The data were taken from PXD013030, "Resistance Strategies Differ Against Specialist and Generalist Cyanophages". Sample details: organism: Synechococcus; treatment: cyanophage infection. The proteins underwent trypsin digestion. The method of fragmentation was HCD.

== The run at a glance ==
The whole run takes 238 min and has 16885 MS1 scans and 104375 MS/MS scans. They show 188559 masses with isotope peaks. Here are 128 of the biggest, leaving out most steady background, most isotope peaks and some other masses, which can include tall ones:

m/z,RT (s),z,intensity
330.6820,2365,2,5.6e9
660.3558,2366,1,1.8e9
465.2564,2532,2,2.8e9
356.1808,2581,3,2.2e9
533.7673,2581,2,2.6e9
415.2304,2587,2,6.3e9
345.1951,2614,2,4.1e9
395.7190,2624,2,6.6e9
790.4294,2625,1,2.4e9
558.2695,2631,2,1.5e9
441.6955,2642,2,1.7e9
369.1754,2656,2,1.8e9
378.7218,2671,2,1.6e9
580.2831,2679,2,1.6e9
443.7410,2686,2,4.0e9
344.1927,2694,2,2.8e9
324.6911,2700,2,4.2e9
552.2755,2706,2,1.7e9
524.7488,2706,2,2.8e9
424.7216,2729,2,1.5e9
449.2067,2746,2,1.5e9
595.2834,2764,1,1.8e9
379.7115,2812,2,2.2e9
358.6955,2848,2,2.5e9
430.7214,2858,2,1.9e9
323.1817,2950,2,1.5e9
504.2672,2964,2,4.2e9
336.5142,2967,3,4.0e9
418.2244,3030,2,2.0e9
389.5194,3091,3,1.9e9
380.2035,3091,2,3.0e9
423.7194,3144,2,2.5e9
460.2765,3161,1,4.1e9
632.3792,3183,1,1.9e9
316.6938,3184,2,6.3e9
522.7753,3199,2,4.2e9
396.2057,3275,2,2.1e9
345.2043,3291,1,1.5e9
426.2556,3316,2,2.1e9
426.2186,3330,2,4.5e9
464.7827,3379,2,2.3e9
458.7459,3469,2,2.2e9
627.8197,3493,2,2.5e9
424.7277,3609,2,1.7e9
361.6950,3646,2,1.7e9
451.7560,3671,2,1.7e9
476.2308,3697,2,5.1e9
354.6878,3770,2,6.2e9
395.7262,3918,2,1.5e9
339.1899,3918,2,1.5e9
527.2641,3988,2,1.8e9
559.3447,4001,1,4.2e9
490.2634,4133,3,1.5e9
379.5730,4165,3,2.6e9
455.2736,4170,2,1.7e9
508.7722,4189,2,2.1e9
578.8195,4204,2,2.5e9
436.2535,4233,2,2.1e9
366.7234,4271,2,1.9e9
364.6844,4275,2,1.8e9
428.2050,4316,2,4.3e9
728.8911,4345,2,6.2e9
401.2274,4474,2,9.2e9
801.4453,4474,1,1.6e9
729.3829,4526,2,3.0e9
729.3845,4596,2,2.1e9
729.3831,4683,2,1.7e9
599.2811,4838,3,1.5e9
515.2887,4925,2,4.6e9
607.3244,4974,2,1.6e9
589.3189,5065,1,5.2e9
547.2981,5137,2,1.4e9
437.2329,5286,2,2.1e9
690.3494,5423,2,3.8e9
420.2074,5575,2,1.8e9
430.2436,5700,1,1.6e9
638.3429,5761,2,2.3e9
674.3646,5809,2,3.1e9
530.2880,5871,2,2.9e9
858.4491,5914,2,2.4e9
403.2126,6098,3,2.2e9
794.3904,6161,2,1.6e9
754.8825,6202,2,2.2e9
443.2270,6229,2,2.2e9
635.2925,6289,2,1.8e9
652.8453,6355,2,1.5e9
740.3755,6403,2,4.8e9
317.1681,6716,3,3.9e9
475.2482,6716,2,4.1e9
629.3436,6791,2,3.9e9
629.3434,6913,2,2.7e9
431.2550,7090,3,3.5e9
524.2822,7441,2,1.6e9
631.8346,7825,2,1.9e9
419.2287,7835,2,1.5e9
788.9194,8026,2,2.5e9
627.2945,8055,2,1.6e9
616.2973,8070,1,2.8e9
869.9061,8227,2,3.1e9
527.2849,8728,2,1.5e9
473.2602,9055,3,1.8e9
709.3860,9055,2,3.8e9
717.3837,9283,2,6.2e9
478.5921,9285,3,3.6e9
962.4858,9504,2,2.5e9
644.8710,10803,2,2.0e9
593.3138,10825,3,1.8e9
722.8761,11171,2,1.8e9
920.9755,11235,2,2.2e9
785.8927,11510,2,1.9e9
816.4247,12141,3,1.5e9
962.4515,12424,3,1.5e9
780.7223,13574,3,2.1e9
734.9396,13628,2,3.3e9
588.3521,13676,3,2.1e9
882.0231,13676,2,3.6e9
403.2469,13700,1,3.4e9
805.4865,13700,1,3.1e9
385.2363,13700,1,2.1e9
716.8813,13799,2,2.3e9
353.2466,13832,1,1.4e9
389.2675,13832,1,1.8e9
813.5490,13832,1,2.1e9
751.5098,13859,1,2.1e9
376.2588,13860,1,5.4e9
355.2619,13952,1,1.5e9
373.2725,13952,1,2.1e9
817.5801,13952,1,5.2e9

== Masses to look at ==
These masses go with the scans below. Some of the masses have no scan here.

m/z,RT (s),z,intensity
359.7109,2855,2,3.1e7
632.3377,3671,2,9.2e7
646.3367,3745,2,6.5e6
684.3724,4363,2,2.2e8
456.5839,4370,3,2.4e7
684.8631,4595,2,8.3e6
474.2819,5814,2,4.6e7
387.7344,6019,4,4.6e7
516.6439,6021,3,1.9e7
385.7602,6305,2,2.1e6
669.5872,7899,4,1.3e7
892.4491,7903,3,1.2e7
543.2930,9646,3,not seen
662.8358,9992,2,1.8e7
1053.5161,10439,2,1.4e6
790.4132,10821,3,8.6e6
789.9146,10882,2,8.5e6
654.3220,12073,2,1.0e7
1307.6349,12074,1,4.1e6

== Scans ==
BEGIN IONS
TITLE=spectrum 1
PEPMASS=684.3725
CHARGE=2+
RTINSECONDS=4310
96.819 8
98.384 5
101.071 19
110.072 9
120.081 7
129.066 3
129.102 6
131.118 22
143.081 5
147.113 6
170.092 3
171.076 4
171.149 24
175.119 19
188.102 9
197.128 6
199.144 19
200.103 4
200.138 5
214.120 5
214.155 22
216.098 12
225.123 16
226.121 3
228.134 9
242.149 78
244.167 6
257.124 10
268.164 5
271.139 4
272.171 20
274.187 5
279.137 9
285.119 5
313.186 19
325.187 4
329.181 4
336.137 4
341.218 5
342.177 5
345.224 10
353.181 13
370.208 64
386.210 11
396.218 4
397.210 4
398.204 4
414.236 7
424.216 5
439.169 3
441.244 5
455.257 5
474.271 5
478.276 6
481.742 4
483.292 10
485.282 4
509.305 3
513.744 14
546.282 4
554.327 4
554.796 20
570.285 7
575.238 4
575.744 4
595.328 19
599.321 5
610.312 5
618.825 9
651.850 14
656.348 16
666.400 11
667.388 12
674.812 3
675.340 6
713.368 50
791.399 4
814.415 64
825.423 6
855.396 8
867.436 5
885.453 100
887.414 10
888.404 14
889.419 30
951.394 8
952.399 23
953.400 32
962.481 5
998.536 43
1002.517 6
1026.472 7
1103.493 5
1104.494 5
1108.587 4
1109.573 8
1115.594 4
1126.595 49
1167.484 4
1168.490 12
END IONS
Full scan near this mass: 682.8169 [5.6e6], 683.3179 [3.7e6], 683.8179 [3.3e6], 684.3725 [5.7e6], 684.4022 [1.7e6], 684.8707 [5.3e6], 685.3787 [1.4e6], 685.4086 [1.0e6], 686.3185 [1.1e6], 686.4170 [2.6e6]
Assignments: immonium Q = 101.07; y1 = 175.12; internal-NV = 214.12; a2 = 214.16; internal-TGG = 216.10; b2-NH3 = 225.12; b2 = 242.15; internal-QQ = 257.12; internal-GNV = 271.14; y2 = 272.17; internal-QIA = 313.19; b3-NH3 = 353.18; b3 = 370.21; y3 = 386.21; internal-QIAT = 414.24; internal-QQIA = 441.24; b4 = 483.29; y4 = 485.28; b5 = 554.33; y11-H2O++ = 554.80; y5 = 599.32; y12-H2O++ = 618.83; y6 = 656.35; y7 = 713.37; y8 = 814.42; y9-H2O = 867.44; y9 = 885.45; y10 = 998.54; y11-H2O = 1108.59; y11-NH3 = 1109.57; y11 = 1126.60
Possible peptides: {"LQQIATGGNVNPR": 0.99}

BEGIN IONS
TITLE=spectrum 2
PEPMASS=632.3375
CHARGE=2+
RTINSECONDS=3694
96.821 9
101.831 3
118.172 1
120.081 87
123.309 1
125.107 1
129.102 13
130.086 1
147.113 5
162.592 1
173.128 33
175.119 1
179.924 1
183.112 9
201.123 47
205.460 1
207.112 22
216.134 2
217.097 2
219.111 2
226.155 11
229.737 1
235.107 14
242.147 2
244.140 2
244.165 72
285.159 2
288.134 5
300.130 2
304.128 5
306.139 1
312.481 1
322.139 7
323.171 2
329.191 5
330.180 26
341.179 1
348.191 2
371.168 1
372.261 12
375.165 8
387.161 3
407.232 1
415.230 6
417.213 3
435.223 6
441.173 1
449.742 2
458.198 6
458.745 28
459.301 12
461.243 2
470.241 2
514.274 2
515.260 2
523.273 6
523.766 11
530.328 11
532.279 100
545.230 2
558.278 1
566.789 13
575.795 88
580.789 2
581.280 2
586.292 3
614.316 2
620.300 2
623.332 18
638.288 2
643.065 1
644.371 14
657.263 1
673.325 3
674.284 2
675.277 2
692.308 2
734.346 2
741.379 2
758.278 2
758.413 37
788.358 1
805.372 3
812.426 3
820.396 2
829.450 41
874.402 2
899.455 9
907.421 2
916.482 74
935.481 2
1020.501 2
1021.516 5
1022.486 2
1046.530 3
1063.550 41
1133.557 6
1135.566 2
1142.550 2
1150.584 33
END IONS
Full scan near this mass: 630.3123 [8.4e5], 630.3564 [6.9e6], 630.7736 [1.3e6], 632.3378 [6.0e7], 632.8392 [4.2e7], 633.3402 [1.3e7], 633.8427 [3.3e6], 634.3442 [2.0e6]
Assignments: immonium F = 120.08; y1-H2O = 129.10; y1-NH3 = 130.09; y1 = 147.11; a2 = 173.13; b2-H2O = 183.11; b2 = 201.12; internal-SF-CO = 207.11; internal-SK = 216.13; internal-SF-H2O = 217.10; y2-H2O = 226.16; internal-SF = 235.11; y2 = 244.17; internal-ANN = 300.13; internal-SFS-H2O = 304.13; internal-SFS = 322.14; b3-H2O = 330.18; b3 = 348.19; internal-ANNA = 371.17; y3 = 372.26; internal-SANN = 387.16; y8++ = 415.23; b4-H2O = 417.21; b4 = 435.22; y9-H2O++ = 449.74; y9++ = 458.75; y10-H2O++ = 523.27; y10-NH3++ = 523.77; y5 = 530.33; y10++ = 532.28; y11-H2O++ = 566.79; y11++ = 575.80; b6 = 620.30; prec-H2O++ = 623.33; y6 = 644.37; b7 = 734.35; y7 = 758.41; b8-NH3 = 788.36; y8-NH3 = 812.43; y8 = 829.45; b9-H2O = 874.40; y9-NH3 = 899.46; y9 = 916.48; b10 = 1020.50; y10-NH3 = 1046.53; y10 = 1063.55; y11-NH3 = 1133.56; y11 = 1150.58
Possible peptides: {"ISFSANNASKPK": 0.99}

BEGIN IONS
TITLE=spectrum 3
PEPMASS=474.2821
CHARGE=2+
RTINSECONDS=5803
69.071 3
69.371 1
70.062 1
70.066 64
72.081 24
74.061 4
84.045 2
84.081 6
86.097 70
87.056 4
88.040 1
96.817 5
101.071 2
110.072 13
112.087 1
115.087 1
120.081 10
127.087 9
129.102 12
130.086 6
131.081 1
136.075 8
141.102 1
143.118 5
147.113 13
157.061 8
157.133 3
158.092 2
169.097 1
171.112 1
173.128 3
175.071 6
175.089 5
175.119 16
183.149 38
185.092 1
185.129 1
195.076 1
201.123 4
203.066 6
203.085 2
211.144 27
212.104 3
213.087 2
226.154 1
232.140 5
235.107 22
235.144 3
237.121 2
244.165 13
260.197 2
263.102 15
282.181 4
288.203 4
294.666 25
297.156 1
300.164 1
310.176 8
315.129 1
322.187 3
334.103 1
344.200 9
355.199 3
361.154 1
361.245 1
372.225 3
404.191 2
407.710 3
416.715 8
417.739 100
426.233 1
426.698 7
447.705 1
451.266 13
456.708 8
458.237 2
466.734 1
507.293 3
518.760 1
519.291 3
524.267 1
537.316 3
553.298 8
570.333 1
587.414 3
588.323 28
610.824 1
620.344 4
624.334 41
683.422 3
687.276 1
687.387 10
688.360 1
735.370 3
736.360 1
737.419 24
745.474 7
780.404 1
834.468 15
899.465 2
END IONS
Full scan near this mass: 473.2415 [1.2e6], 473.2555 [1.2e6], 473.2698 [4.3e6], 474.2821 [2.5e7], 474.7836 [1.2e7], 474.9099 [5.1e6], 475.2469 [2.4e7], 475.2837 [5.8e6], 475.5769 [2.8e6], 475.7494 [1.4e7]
Assignments: immonium P = 70.07; immonium V = 72.08; immonium K-NH3 = 84.08; immonium L/I = 86.10; y1-H2O = 129.10; y1-NH3 = 130.09; immonium Y = 136.08; y1 = 147.11; internal-LA-CO = 157.13; a2 = 183.15; internal-LA = 185.13; b2 = 211.14; internal-PLA = 282.18; y2 = 310.18; y8++ = 417.74; internal-PLAGS = 426.23; y5 = 553.30; y6 = 624.33; y7 = 737.42; y8 = 834.47
Possible peptides: {"IPLAGSVYK": 0.99}

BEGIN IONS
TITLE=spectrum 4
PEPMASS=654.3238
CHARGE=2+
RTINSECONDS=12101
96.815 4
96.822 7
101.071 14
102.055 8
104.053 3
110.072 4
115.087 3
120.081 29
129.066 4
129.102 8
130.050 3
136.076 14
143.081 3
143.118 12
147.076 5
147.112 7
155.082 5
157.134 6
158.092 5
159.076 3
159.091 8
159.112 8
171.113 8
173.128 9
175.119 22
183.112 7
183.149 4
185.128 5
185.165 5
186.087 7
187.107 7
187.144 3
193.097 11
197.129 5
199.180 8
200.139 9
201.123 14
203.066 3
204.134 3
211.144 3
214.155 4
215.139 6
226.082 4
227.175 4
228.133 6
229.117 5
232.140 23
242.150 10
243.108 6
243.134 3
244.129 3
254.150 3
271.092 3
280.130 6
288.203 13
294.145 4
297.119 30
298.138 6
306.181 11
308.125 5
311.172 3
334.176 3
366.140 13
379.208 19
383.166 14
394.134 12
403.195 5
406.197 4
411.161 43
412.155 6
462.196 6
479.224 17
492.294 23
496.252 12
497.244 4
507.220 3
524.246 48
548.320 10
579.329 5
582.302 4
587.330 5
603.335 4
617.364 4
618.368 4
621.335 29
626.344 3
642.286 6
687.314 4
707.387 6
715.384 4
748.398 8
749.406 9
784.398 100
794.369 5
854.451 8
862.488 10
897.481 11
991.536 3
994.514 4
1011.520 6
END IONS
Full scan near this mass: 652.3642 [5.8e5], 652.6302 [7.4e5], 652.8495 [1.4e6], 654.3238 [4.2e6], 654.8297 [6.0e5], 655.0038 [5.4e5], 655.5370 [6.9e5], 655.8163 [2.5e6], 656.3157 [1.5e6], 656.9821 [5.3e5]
Assignments: immonium Q = 101.07; immonium E = 102.06; immonium F = 120.08; immonium Y = 136.08; y1-NH3 = 158.09; y1 = 175.12; internal-GQ = 186.09; internal-NI-CO = 200.14; internal-EL-CO = 215.14; internal-NI = 228.13; y2 = 232.14; internal-QN = 243.11; internal-EL = 243.13; b3 = 297.12; y5++ = 311.17; y3 = 379.21; a4 = 383.17; b4-NH3 = 394.13; internal-IYE = 406.20; b4 = 411.16; y4 = 492.29; a5 = 496.25; b5-NH3 = 507.22; b5 = 524.25; y5 = 621.34; b6 = 687.31; y6 = 784.40; y7 = 897.48; y8 = 1011.52
Possible peptides: {"[Gln->pyro-Glu]-QGQNIYELFGR": 0.99}

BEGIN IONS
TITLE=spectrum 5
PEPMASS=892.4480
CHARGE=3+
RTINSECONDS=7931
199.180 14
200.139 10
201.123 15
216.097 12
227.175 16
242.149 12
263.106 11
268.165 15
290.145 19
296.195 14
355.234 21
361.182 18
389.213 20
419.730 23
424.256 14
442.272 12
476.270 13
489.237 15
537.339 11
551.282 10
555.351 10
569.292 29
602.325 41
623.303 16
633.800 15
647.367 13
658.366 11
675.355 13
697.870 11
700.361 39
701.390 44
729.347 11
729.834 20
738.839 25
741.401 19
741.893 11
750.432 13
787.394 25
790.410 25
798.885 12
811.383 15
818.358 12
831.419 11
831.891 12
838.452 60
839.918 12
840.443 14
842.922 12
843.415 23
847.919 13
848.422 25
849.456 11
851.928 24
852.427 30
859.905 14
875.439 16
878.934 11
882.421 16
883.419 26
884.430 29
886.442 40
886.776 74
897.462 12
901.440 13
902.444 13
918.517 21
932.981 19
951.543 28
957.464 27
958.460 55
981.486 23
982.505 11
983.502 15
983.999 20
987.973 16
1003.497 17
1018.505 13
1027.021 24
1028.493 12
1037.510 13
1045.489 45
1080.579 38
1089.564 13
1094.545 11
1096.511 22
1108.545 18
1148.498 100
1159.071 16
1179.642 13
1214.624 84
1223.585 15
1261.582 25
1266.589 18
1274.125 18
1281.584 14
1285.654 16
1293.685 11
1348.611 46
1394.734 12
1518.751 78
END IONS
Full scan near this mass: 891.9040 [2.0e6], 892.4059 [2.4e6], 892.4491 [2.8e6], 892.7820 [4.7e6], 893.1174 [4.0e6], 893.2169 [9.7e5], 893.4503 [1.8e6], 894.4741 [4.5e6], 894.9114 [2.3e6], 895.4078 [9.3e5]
Assignments: y3 = 361.18; y7++ = 419.73; y8++ = 476.27; y4 = 489.24; y5 = 602.33; b5 = 623.30; y12++ = 697.87; y6 = 701.39; y14++ = 790.41; b7 = 811.38; y7 = 838.45; y15++ = 847.92; y15++ 13C = 848.42; b8 = 882.42; prec-H2O+++ = 886.44; prec-NH3+++ = 886.78; y16++ = 897.46; y17++ = 932.98; y8 = 951.54; b9 = 981.49; y18++ = 983.50; y18++ 13C = 984.00; b18++ = 987.97; y19-NH3++ = 1018.51; y19++ = 1027.02; b19-H2O++ = 1028.49; b19++ = 1037.51; y9 = 1080.58; b10 = 1096.51; y20++ = 1108.55; y21++ = 1159.07; y10 = 1179.64; y22++ = 1223.59; y23++ = 1274.13; b12 = 1281.58; y11 = 1293.69; y12 = 1394.73
Possible peptides: {"KTETYSTAVDGQTNVEIHVLQGER": 0.99}

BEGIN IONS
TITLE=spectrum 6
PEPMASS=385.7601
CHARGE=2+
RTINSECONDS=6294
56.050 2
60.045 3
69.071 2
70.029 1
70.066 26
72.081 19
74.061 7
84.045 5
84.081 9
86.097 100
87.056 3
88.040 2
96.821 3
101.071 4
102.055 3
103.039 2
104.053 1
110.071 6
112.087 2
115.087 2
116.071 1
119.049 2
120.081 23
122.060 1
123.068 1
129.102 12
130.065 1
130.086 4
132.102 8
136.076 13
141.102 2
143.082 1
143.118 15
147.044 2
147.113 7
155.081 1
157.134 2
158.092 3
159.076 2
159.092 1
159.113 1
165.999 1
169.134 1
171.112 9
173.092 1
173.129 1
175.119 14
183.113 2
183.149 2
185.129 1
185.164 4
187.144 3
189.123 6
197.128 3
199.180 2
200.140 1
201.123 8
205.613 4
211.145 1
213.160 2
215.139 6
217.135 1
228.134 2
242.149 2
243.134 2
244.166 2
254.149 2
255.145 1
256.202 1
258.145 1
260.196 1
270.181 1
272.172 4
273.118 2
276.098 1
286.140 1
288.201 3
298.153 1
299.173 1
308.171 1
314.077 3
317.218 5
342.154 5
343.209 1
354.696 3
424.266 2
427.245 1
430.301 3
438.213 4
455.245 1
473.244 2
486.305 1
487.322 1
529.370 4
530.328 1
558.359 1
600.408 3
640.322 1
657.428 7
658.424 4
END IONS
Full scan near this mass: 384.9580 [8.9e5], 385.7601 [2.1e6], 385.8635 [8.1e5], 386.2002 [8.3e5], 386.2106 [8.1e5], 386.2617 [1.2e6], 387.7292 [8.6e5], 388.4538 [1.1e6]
Assignments: immonium V = 72.08; immonium K-NH3 = 84.08; immonium L/I = 86.10; y1-H2O = 129.10; y1-NH3 = 130.09; a2 = 143.12; y1 = 147.11; b2 = 171.11; internal-GAV = 228.13; b3 = 242.15; y2 = 260.20; internal-VLG = 270.18; y3 = 317.22; y4 = 430.30; y5 = 529.37; y6 = 600.41; y7 = 657.43
Possible peptides: {"LGAVLGLK": 0.95}

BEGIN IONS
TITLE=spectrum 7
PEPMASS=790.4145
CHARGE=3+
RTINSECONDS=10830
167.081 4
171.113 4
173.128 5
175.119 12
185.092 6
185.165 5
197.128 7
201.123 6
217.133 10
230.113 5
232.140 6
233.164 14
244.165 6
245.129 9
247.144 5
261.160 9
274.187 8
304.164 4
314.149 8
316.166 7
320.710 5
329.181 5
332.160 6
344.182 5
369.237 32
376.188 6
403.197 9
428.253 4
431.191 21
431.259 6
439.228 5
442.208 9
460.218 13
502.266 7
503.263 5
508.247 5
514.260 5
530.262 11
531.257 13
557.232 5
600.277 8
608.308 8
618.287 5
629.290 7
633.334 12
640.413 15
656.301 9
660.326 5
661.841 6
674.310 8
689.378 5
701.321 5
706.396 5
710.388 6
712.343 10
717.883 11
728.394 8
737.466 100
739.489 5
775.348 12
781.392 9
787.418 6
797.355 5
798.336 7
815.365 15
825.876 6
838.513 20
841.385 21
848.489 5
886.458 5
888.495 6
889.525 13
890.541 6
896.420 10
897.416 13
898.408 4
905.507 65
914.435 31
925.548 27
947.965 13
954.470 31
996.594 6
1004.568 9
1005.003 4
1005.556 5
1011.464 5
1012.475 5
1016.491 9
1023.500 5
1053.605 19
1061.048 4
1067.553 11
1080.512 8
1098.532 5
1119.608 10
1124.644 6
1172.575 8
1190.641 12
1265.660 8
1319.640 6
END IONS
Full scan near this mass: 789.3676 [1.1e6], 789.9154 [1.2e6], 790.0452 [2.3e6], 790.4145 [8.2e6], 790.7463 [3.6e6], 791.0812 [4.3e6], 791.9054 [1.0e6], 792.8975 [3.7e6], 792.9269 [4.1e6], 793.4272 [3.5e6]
Assignments: y1 = 175.12; y2 = 232.14; internal-PSF-H2O = 314.15; y6++ = 320.71; internal-TQV = 329.18; internal-PSF = 332.16; y7++ = 369.24; internal-PSFA = 403.20; internal-TQVV = 428.25; internal-PSFAG = 460.22; internal-PSFAGA = 531.26; y6 = 640.41; y15++ = 728.39; y7 = 737.47; b7-H2O = 797.36; b7-NH3 = 798.34; b7 = 815.37; y8 = 838.51; b8-H2O = 896.42; b8-NH3 = 897.42; b8 = 914.44; y9 = 925.55; y10 = 996.59; y11 = 1053.61; b10-H2O = 1080.51; b10 = 1098.53; y12 = 1124.64
Possible peptides: {"WDGQTQVVPSFAGASTPPVIVGR": 0.99}

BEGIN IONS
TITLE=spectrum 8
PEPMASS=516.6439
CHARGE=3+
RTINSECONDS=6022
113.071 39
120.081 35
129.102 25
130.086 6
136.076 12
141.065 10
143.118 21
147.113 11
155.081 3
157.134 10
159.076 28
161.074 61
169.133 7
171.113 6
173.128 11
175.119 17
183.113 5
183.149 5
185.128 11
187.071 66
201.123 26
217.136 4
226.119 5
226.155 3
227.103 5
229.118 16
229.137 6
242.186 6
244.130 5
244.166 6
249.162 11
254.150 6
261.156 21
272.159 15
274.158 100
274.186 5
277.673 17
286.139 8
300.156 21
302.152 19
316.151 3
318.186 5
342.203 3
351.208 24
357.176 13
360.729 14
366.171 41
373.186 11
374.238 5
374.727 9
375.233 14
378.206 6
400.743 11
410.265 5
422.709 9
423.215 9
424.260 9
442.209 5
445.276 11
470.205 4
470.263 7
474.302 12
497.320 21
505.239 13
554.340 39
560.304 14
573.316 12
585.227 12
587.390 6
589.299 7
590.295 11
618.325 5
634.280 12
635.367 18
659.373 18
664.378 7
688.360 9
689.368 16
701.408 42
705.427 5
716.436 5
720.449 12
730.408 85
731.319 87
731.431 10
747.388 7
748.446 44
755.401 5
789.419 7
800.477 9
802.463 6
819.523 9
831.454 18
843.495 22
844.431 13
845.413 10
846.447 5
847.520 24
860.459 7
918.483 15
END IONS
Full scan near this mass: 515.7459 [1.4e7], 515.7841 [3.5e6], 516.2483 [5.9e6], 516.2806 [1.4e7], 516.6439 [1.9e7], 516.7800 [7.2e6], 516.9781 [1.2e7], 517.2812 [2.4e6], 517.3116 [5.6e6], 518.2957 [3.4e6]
Assignments: immonium F = 120.08; y1 = 175.12; a2 = 183.15; y4++ = 249.16; y5++ = 277.67; internal-FGP = 302.15; b7++ = 318.19; y6++ = 351.21; b8++ = 374.73; y7++ = 400.74; b9++ = 424.26; y4 = 497.32; y5 = 554.34; b7 = 635.37; y6 = 701.41; a8 = 720.45; b8 = 748.45; y7 = 800.48; a9 = 819.52; b9 = 847.52
Possible peptides: {"PLRPGGGIVFGPKPR": 0.85, "none of these": 0.15}

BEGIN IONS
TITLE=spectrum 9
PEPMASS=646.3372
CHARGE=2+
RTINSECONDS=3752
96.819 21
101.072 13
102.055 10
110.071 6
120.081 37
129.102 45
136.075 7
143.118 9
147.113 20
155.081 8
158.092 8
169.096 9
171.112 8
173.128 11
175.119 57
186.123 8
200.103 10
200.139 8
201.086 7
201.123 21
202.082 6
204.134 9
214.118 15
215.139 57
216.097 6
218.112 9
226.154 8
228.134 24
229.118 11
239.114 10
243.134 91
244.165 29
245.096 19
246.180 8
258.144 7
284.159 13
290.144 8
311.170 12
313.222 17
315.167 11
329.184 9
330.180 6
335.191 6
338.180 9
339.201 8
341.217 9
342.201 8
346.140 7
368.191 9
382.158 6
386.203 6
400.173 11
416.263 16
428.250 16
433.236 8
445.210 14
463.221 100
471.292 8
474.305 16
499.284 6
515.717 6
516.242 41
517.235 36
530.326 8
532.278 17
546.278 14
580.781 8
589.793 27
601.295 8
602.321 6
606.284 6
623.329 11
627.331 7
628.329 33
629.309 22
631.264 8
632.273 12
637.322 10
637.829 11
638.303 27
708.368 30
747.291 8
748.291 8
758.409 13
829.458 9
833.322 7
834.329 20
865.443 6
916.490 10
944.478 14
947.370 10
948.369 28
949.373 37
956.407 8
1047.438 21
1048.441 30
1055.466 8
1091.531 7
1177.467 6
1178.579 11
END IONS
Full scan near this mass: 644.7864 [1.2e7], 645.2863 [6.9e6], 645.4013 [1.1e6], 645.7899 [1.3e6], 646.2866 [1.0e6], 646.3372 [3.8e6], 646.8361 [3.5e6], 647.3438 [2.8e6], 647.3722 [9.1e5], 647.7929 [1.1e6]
Compared with scan 2, this peptide measures about 28.00 Da heavier. The peaks in common include that scan's b2, y1, y2, y5, y7 and y8. Moved by the same mass, divided by the ion's charge: scan 2's b4 to 463.22, y9 to 944.48, y10 to 1091.53, y10++ to 546.28, y11 to 1178.58.
Assignments: immonium F = 120.08; y1-H2O = 129.10; y1 = 147.11; a2 = 173.13; b2 = 201.12; y2-H2O = 226.15; y2 = 244.17; b3-H2O = 330.18; b4-H2O = 445.21; b4 = 463.22; b5-H2O = 516.24; y5 = 530.33; y10++ = 546.28; y11-H2O++ = 580.78; y11++ = 589.79; b6-NH3 = 631.26; prec-H2O++ = 637.32; prec-NH3++ = 637.83; y7 = 758.41; y8 = 829.46; y9 = 944.48; y10 = 1091.53; y11 = 1178.58
Possible peptides: {"ISFS[Formyl]ANNASKPK": 0.90}

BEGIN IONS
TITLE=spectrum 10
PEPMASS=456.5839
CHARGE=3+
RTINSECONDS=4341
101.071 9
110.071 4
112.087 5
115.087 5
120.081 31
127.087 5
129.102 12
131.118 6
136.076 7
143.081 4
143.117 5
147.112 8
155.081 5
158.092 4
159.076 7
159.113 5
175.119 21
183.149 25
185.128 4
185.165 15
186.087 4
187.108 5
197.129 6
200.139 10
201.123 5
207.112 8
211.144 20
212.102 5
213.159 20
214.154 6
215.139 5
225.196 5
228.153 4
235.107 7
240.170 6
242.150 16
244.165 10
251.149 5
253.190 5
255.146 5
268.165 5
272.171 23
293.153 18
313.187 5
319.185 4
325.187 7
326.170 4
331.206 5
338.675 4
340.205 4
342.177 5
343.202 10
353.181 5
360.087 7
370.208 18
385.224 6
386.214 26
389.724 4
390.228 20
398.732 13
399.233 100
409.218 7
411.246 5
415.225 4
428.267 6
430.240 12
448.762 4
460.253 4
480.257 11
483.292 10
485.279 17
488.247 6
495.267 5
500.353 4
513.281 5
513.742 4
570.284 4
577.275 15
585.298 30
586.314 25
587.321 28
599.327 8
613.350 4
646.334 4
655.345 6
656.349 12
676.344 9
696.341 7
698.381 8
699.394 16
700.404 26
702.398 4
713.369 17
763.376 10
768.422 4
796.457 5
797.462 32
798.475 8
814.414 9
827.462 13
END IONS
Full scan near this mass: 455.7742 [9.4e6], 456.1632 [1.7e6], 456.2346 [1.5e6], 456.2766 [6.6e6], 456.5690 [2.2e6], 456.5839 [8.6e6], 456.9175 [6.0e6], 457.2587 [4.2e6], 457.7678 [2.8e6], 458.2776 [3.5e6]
Same neutral mass as scan 1, at another charge. The peaks in common include scan 1's y1, y2, y3, y4, y5, y6, y7 and y8.
Assignments: immonium Q = 101.07; immonium R-NH3 = 112.09; y1-NH3 = 158.09; y1 = 175.12; a2 = 214.15; b2 = 242.15; y2-NH3 = 255.15; y2 = 272.17; b3-NH3 = 353.18; b3 = 370.21; y3 = 386.21; b4 = 483.29; y4 = 485.28; y5 = 599.33; y6 = 656.35; y7-NH3 = 696.34; y7 = 713.37; y8 = 814.41
Possible peptides: {"LQQIATGGNVNPR": 0.99}

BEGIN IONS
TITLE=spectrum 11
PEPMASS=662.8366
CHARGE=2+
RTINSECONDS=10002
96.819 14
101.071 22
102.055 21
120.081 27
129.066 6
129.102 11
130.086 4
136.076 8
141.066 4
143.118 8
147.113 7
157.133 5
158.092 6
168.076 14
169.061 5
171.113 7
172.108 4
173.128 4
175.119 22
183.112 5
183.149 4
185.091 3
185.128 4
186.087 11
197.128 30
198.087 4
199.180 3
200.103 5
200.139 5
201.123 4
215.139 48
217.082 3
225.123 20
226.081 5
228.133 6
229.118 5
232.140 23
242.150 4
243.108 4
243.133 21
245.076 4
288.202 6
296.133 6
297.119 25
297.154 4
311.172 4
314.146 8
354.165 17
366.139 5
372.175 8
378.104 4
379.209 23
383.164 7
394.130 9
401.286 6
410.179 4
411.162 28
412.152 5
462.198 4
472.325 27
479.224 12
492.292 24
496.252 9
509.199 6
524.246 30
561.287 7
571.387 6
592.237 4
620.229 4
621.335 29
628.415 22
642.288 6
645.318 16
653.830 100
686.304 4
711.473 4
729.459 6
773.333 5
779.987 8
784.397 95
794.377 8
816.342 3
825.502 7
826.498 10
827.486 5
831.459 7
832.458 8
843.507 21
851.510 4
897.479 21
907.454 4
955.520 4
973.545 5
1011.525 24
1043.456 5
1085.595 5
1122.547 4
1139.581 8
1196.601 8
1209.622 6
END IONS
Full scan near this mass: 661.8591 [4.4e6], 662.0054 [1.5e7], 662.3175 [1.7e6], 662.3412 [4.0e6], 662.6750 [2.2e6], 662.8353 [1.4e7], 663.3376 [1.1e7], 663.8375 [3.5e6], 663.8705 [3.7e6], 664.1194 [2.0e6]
Against scan 4, the neutral mass is about 17.03 Da heavier. The peaks in common include scan 4's y2, y3, y4, y5, y5++, y6, y7 and y8. Shifted by that mass: scan 4's b3 to 314.15.
Assignments: a1 = 101.07; immonium E = 102.06; immonium F = 120.08; immonium Y = 136.08; a2 = 158.09; b2-H2O = 168.08; b2-NH3 = 169.06; y1 = 175.12; b2 = 186.09; internal-NI-CO = 200.14; internal-EL-CO = 215.14; internal-EL-H2O = 225.12; internal-NI = 228.13; y2 = 232.14; internal-QN = 243.11; internal-EL = 243.13; b3-H2O = 296.13; b3-NH3 = 297.12; y5++ = 311.17; b3 = 314.15; y3 = 379.21; b4-H2O = 410.18; b4-NH3 = 411.16; y4 = 492.29; b5-NH3 = 524.25; y9-H2O++ = 561.29; y5 = 621.34; prec-H2O++ = 653.83; y6 = 784.40; y7 = 897.48; y8 = 1011.53; y9-NH3 = 1122.55; y9 = 1139.58; y10 = 1196.60
Possible peptides: {"QGQNIYELFGR": 0.99}

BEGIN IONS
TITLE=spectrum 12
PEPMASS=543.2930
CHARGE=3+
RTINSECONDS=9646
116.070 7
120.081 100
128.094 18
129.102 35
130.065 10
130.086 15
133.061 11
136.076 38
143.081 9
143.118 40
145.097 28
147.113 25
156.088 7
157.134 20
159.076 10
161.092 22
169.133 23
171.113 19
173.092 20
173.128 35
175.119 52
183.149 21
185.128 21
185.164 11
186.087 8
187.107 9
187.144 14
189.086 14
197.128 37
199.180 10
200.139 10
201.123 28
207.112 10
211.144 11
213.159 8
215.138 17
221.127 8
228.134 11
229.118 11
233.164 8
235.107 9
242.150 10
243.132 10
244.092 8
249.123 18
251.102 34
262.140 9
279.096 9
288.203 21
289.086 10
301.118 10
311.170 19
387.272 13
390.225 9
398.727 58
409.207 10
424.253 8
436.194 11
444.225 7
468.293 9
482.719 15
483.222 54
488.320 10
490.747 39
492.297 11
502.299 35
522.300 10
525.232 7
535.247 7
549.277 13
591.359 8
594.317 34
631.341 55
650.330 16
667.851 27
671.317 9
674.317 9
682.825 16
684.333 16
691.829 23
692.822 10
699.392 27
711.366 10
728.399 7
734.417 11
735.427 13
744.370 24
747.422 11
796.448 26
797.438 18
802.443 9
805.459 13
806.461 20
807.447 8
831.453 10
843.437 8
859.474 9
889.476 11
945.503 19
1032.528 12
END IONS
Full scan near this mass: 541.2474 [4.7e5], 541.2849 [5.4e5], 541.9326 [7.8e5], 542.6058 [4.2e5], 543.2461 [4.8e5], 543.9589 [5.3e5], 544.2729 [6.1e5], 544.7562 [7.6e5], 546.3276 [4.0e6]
Assignments: a2 = 145.10; b2 = 173.09; y1 = 175.12; a3 = 242.15; y2 = 288.20; y3 = 387.27; y4 = 502.30; y5 = 631.34; y14++ = 728.40; y7 = 831.45; y9 = 945.50; y10 = 1032.53
Possible peptides: {"TAPVNLSGGSLEDVIR": 0.99}

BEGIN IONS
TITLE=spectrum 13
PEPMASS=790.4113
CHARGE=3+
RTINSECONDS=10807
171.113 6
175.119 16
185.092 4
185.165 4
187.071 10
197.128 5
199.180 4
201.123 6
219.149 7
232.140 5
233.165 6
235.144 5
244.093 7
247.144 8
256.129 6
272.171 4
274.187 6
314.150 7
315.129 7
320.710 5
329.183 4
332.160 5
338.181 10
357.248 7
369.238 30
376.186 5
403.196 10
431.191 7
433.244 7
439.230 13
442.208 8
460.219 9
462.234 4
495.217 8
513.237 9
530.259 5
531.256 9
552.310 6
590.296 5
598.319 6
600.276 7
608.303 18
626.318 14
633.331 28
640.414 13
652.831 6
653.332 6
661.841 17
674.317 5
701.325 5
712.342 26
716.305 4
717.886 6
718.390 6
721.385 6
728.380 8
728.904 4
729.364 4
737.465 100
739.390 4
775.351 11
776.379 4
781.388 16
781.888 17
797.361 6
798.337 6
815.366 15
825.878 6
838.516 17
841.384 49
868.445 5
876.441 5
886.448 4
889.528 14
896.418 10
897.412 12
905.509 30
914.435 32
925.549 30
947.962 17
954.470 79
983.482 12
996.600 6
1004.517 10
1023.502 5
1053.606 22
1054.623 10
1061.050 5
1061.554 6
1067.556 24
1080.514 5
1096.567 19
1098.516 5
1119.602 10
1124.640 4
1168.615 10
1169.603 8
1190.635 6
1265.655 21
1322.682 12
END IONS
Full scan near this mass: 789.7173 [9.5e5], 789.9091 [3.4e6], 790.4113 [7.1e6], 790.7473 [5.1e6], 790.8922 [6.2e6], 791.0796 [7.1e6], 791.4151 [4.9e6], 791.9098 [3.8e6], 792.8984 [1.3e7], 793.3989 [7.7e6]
The same precursor as scan 7 and at about the same time. Shared peaks include that scan's y6, y6++, y7, y7++, y8, y9, y11 and y12.
Assignments: y1 = 175.12; y2 = 232.14; internal-PSF-H2O = 314.15; y6++ = 320.71; internal-TQV = 329.18; internal-PSF = 332.16; y7++ = 369.24; internal-PSFA = 403.20; internal-PSFAG = 460.22; internal-PSFAGA = 531.26; y6 = 640.41; b6 = 716.31; y7 = 737.47; b7-H2O = 797.36; b7-NH3 = 798.34; b7 = 815.37; y8 = 838.52; b8-H2O = 896.42; b8-NH3 = 897.41; b8 = 914.44; y9 = 925.55; y11 = 1053.61; b10-H2O = 1080.51; b10 = 1098.52; y12 = 1124.64
Possible peptides: {"WDGQTQVVPSFAGASTPPVIVGR": 0.99}

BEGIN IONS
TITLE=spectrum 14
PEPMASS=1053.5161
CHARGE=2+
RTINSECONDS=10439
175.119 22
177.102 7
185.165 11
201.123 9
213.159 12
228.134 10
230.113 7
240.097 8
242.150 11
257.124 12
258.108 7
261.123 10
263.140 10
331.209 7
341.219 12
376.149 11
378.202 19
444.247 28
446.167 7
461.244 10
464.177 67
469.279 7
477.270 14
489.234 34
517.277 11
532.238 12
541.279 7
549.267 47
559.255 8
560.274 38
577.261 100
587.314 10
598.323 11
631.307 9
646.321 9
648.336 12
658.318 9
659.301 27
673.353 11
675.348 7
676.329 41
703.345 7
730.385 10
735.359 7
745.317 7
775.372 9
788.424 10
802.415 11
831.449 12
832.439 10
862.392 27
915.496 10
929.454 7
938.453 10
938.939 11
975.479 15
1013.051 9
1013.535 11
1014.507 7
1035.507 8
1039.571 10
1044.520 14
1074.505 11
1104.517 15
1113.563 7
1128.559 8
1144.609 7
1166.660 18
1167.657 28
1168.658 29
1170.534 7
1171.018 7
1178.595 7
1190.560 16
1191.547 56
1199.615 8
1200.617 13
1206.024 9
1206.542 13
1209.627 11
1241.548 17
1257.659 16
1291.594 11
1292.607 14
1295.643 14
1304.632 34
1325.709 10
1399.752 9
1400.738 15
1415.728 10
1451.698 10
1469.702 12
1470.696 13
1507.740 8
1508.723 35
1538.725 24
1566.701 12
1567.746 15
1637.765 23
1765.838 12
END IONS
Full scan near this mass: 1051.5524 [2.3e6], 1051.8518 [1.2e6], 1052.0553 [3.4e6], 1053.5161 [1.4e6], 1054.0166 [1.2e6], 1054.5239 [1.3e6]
Assignments: y1 = 175.12; a2 = 185.17; b2 = 213.16; y3 = 331.21; b3 = 341.22; b4 = 469.28; y5 = 517.28; b5 = 598.32; y6 = 646.32; y7 = 775.37; b7 = 802.42; y8 = 862.39; b8 = 915.50; y17-H2O++ = 938.45; y17-NH3++ = 938.94; y9 = 975.48; prec-H2O++ = 1044.52; y10 = 1104.52; b10-H2O = 1113.56; y11 = 1191.55; y12 = 1304.63; y13 = 1451.70; y14 = 1508.72; y15 = 1637.77; y16 = 1765.84
Possible peptides: {"VLQQEGFISEISEQ[Deamidated]GEGVR": 0.98}

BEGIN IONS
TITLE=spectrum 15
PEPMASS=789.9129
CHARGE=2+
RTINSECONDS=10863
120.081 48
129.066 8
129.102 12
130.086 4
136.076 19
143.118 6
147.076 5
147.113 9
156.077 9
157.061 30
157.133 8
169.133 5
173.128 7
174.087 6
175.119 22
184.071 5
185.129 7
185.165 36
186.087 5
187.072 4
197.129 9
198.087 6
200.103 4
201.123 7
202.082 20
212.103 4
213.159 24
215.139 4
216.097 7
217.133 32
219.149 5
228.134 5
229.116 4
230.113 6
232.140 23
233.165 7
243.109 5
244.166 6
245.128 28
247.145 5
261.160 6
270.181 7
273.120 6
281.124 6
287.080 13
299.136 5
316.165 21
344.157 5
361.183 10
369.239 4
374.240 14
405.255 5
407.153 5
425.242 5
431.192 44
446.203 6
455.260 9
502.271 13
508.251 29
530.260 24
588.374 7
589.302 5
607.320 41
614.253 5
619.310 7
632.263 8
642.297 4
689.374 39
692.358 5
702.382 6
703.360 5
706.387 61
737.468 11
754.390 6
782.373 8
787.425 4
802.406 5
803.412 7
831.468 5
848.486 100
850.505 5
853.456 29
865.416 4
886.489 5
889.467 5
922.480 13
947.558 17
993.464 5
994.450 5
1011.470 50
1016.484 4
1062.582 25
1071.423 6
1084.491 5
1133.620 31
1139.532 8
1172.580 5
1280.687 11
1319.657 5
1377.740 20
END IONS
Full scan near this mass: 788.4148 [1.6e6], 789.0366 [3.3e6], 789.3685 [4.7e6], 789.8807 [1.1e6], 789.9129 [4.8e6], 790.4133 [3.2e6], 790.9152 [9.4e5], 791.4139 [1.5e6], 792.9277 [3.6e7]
Assignments: immonium F = 120.08; y1-H2O = 129.10; y1-NH3 = 130.09; immonium Y = 136.08; y1 = 147.11; a2 = 174.09; b2-H2O = 184.07; b2 = 202.08; b3-H2O = 281.12; b3 = 299.14; internal-PFA = 316.17; y3 = 374.24; internal-PFAD = 431.19; b4 = 446.20; internal-PFADV = 530.26; y5 = 588.37; internal-PYTIN = 589.30; b6-H2O = 614.25; b6 = 632.26; y12++ = 689.37; internal-PYTINL = 702.38; y7-NH3 = 831.47; y7 = 848.49; y8 = 947.56; y9 = 1062.58; y10 = 1133.62; y11 = 1280.69; y12 = 1377.74
Possible peptides: {"[Carbamidomethyl]-GSPFADVPYTINLK": 0.65, "none of these": 0.35}

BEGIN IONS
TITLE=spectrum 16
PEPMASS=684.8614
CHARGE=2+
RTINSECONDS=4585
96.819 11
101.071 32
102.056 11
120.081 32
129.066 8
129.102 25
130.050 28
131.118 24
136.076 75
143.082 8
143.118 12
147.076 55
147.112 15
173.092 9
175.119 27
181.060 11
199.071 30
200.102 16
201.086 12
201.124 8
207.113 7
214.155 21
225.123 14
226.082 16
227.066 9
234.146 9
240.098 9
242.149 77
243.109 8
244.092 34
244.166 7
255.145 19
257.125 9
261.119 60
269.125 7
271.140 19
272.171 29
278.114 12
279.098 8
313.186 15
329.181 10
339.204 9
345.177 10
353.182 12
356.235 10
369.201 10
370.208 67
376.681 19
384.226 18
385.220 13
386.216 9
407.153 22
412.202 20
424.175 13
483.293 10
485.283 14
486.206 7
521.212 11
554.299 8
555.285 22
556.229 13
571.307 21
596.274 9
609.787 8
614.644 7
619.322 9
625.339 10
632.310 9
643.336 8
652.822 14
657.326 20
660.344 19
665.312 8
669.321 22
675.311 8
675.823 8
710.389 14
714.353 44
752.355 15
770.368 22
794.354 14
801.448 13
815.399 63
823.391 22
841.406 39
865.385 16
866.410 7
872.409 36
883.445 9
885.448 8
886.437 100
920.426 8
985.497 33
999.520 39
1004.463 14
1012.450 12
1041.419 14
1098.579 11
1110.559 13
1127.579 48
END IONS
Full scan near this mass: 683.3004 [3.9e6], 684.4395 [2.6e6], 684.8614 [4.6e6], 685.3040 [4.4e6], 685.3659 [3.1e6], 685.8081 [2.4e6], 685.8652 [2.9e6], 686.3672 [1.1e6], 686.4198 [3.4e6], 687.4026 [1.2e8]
Compared with scan 1, the neutral mass is about 0.98 Da heavier. Shared peaks include scan 1's b2, b3, b4, y1, y2, y3 and y4. Moved by the same mass: scan 1's y6 to 657.33, y7 to 714.35, y8 to 815.40, y9 to 886.44, y10 to 999.52.
Assignments: immonium Q = 101.07; y1 = 175.12; a2 = 214.16; b2-NH3 = 225.12; b2 = 242.15; y2-NH3 = 255.15; y2 = 272.17; internal-QIA = 313.19; b3-NH3 = 353.18; b3 = 370.21; y3 = 386.22; b4 = 483.29; y4 = 485.28; y11-H2O++ = 555.29; y12-H2O++ = 619.32; y6 = 657.33; y7 = 714.35; y8 = 815.40; y9 = 886.44; y10 = 999.52; y11-NH3 = 1110.56; y11 = 1127.58
Possible peptides: {"LQQIATGGN[Deamidated]VNPR": 0.98}

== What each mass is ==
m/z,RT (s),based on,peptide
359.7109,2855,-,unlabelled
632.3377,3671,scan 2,ISFSANNASKPK
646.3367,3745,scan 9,ISFS[Formyl]ANNASKPK
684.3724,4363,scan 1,LQQIATGGNVNPR
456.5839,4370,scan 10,LQQIATGGNVNPR
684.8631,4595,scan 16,LQQIATGGN[Deamidated]VNPR
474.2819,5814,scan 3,IPLAGSVYK
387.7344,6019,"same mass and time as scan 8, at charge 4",PLRPGGGIVFGPKPR
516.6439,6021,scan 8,PLRPGGGIVFGPKPR
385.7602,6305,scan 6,LGAVLGLK
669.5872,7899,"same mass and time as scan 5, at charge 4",KTETYSTAVDGQTNVEIHVLQGER
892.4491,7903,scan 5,KTETYSTAVDGQTNVEIHVLQGER
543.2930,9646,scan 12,TAPVNLSGGSLEDVIR
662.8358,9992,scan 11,QGQNIYELFGR
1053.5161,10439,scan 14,VLQQEGFISEISEQ[Deamidated]GEGVR
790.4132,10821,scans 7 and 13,WDGQTQVVPSFAGASTPPVIVGR
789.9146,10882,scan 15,[Carbamidomethyl]-GSPFADVPYTINLK (uncertain)
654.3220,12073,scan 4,[Gln->pyro-Glu]-QGQNIYELFGR
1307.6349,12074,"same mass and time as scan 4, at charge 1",[Gln->pyro-Glu]-QGQNIYELFGR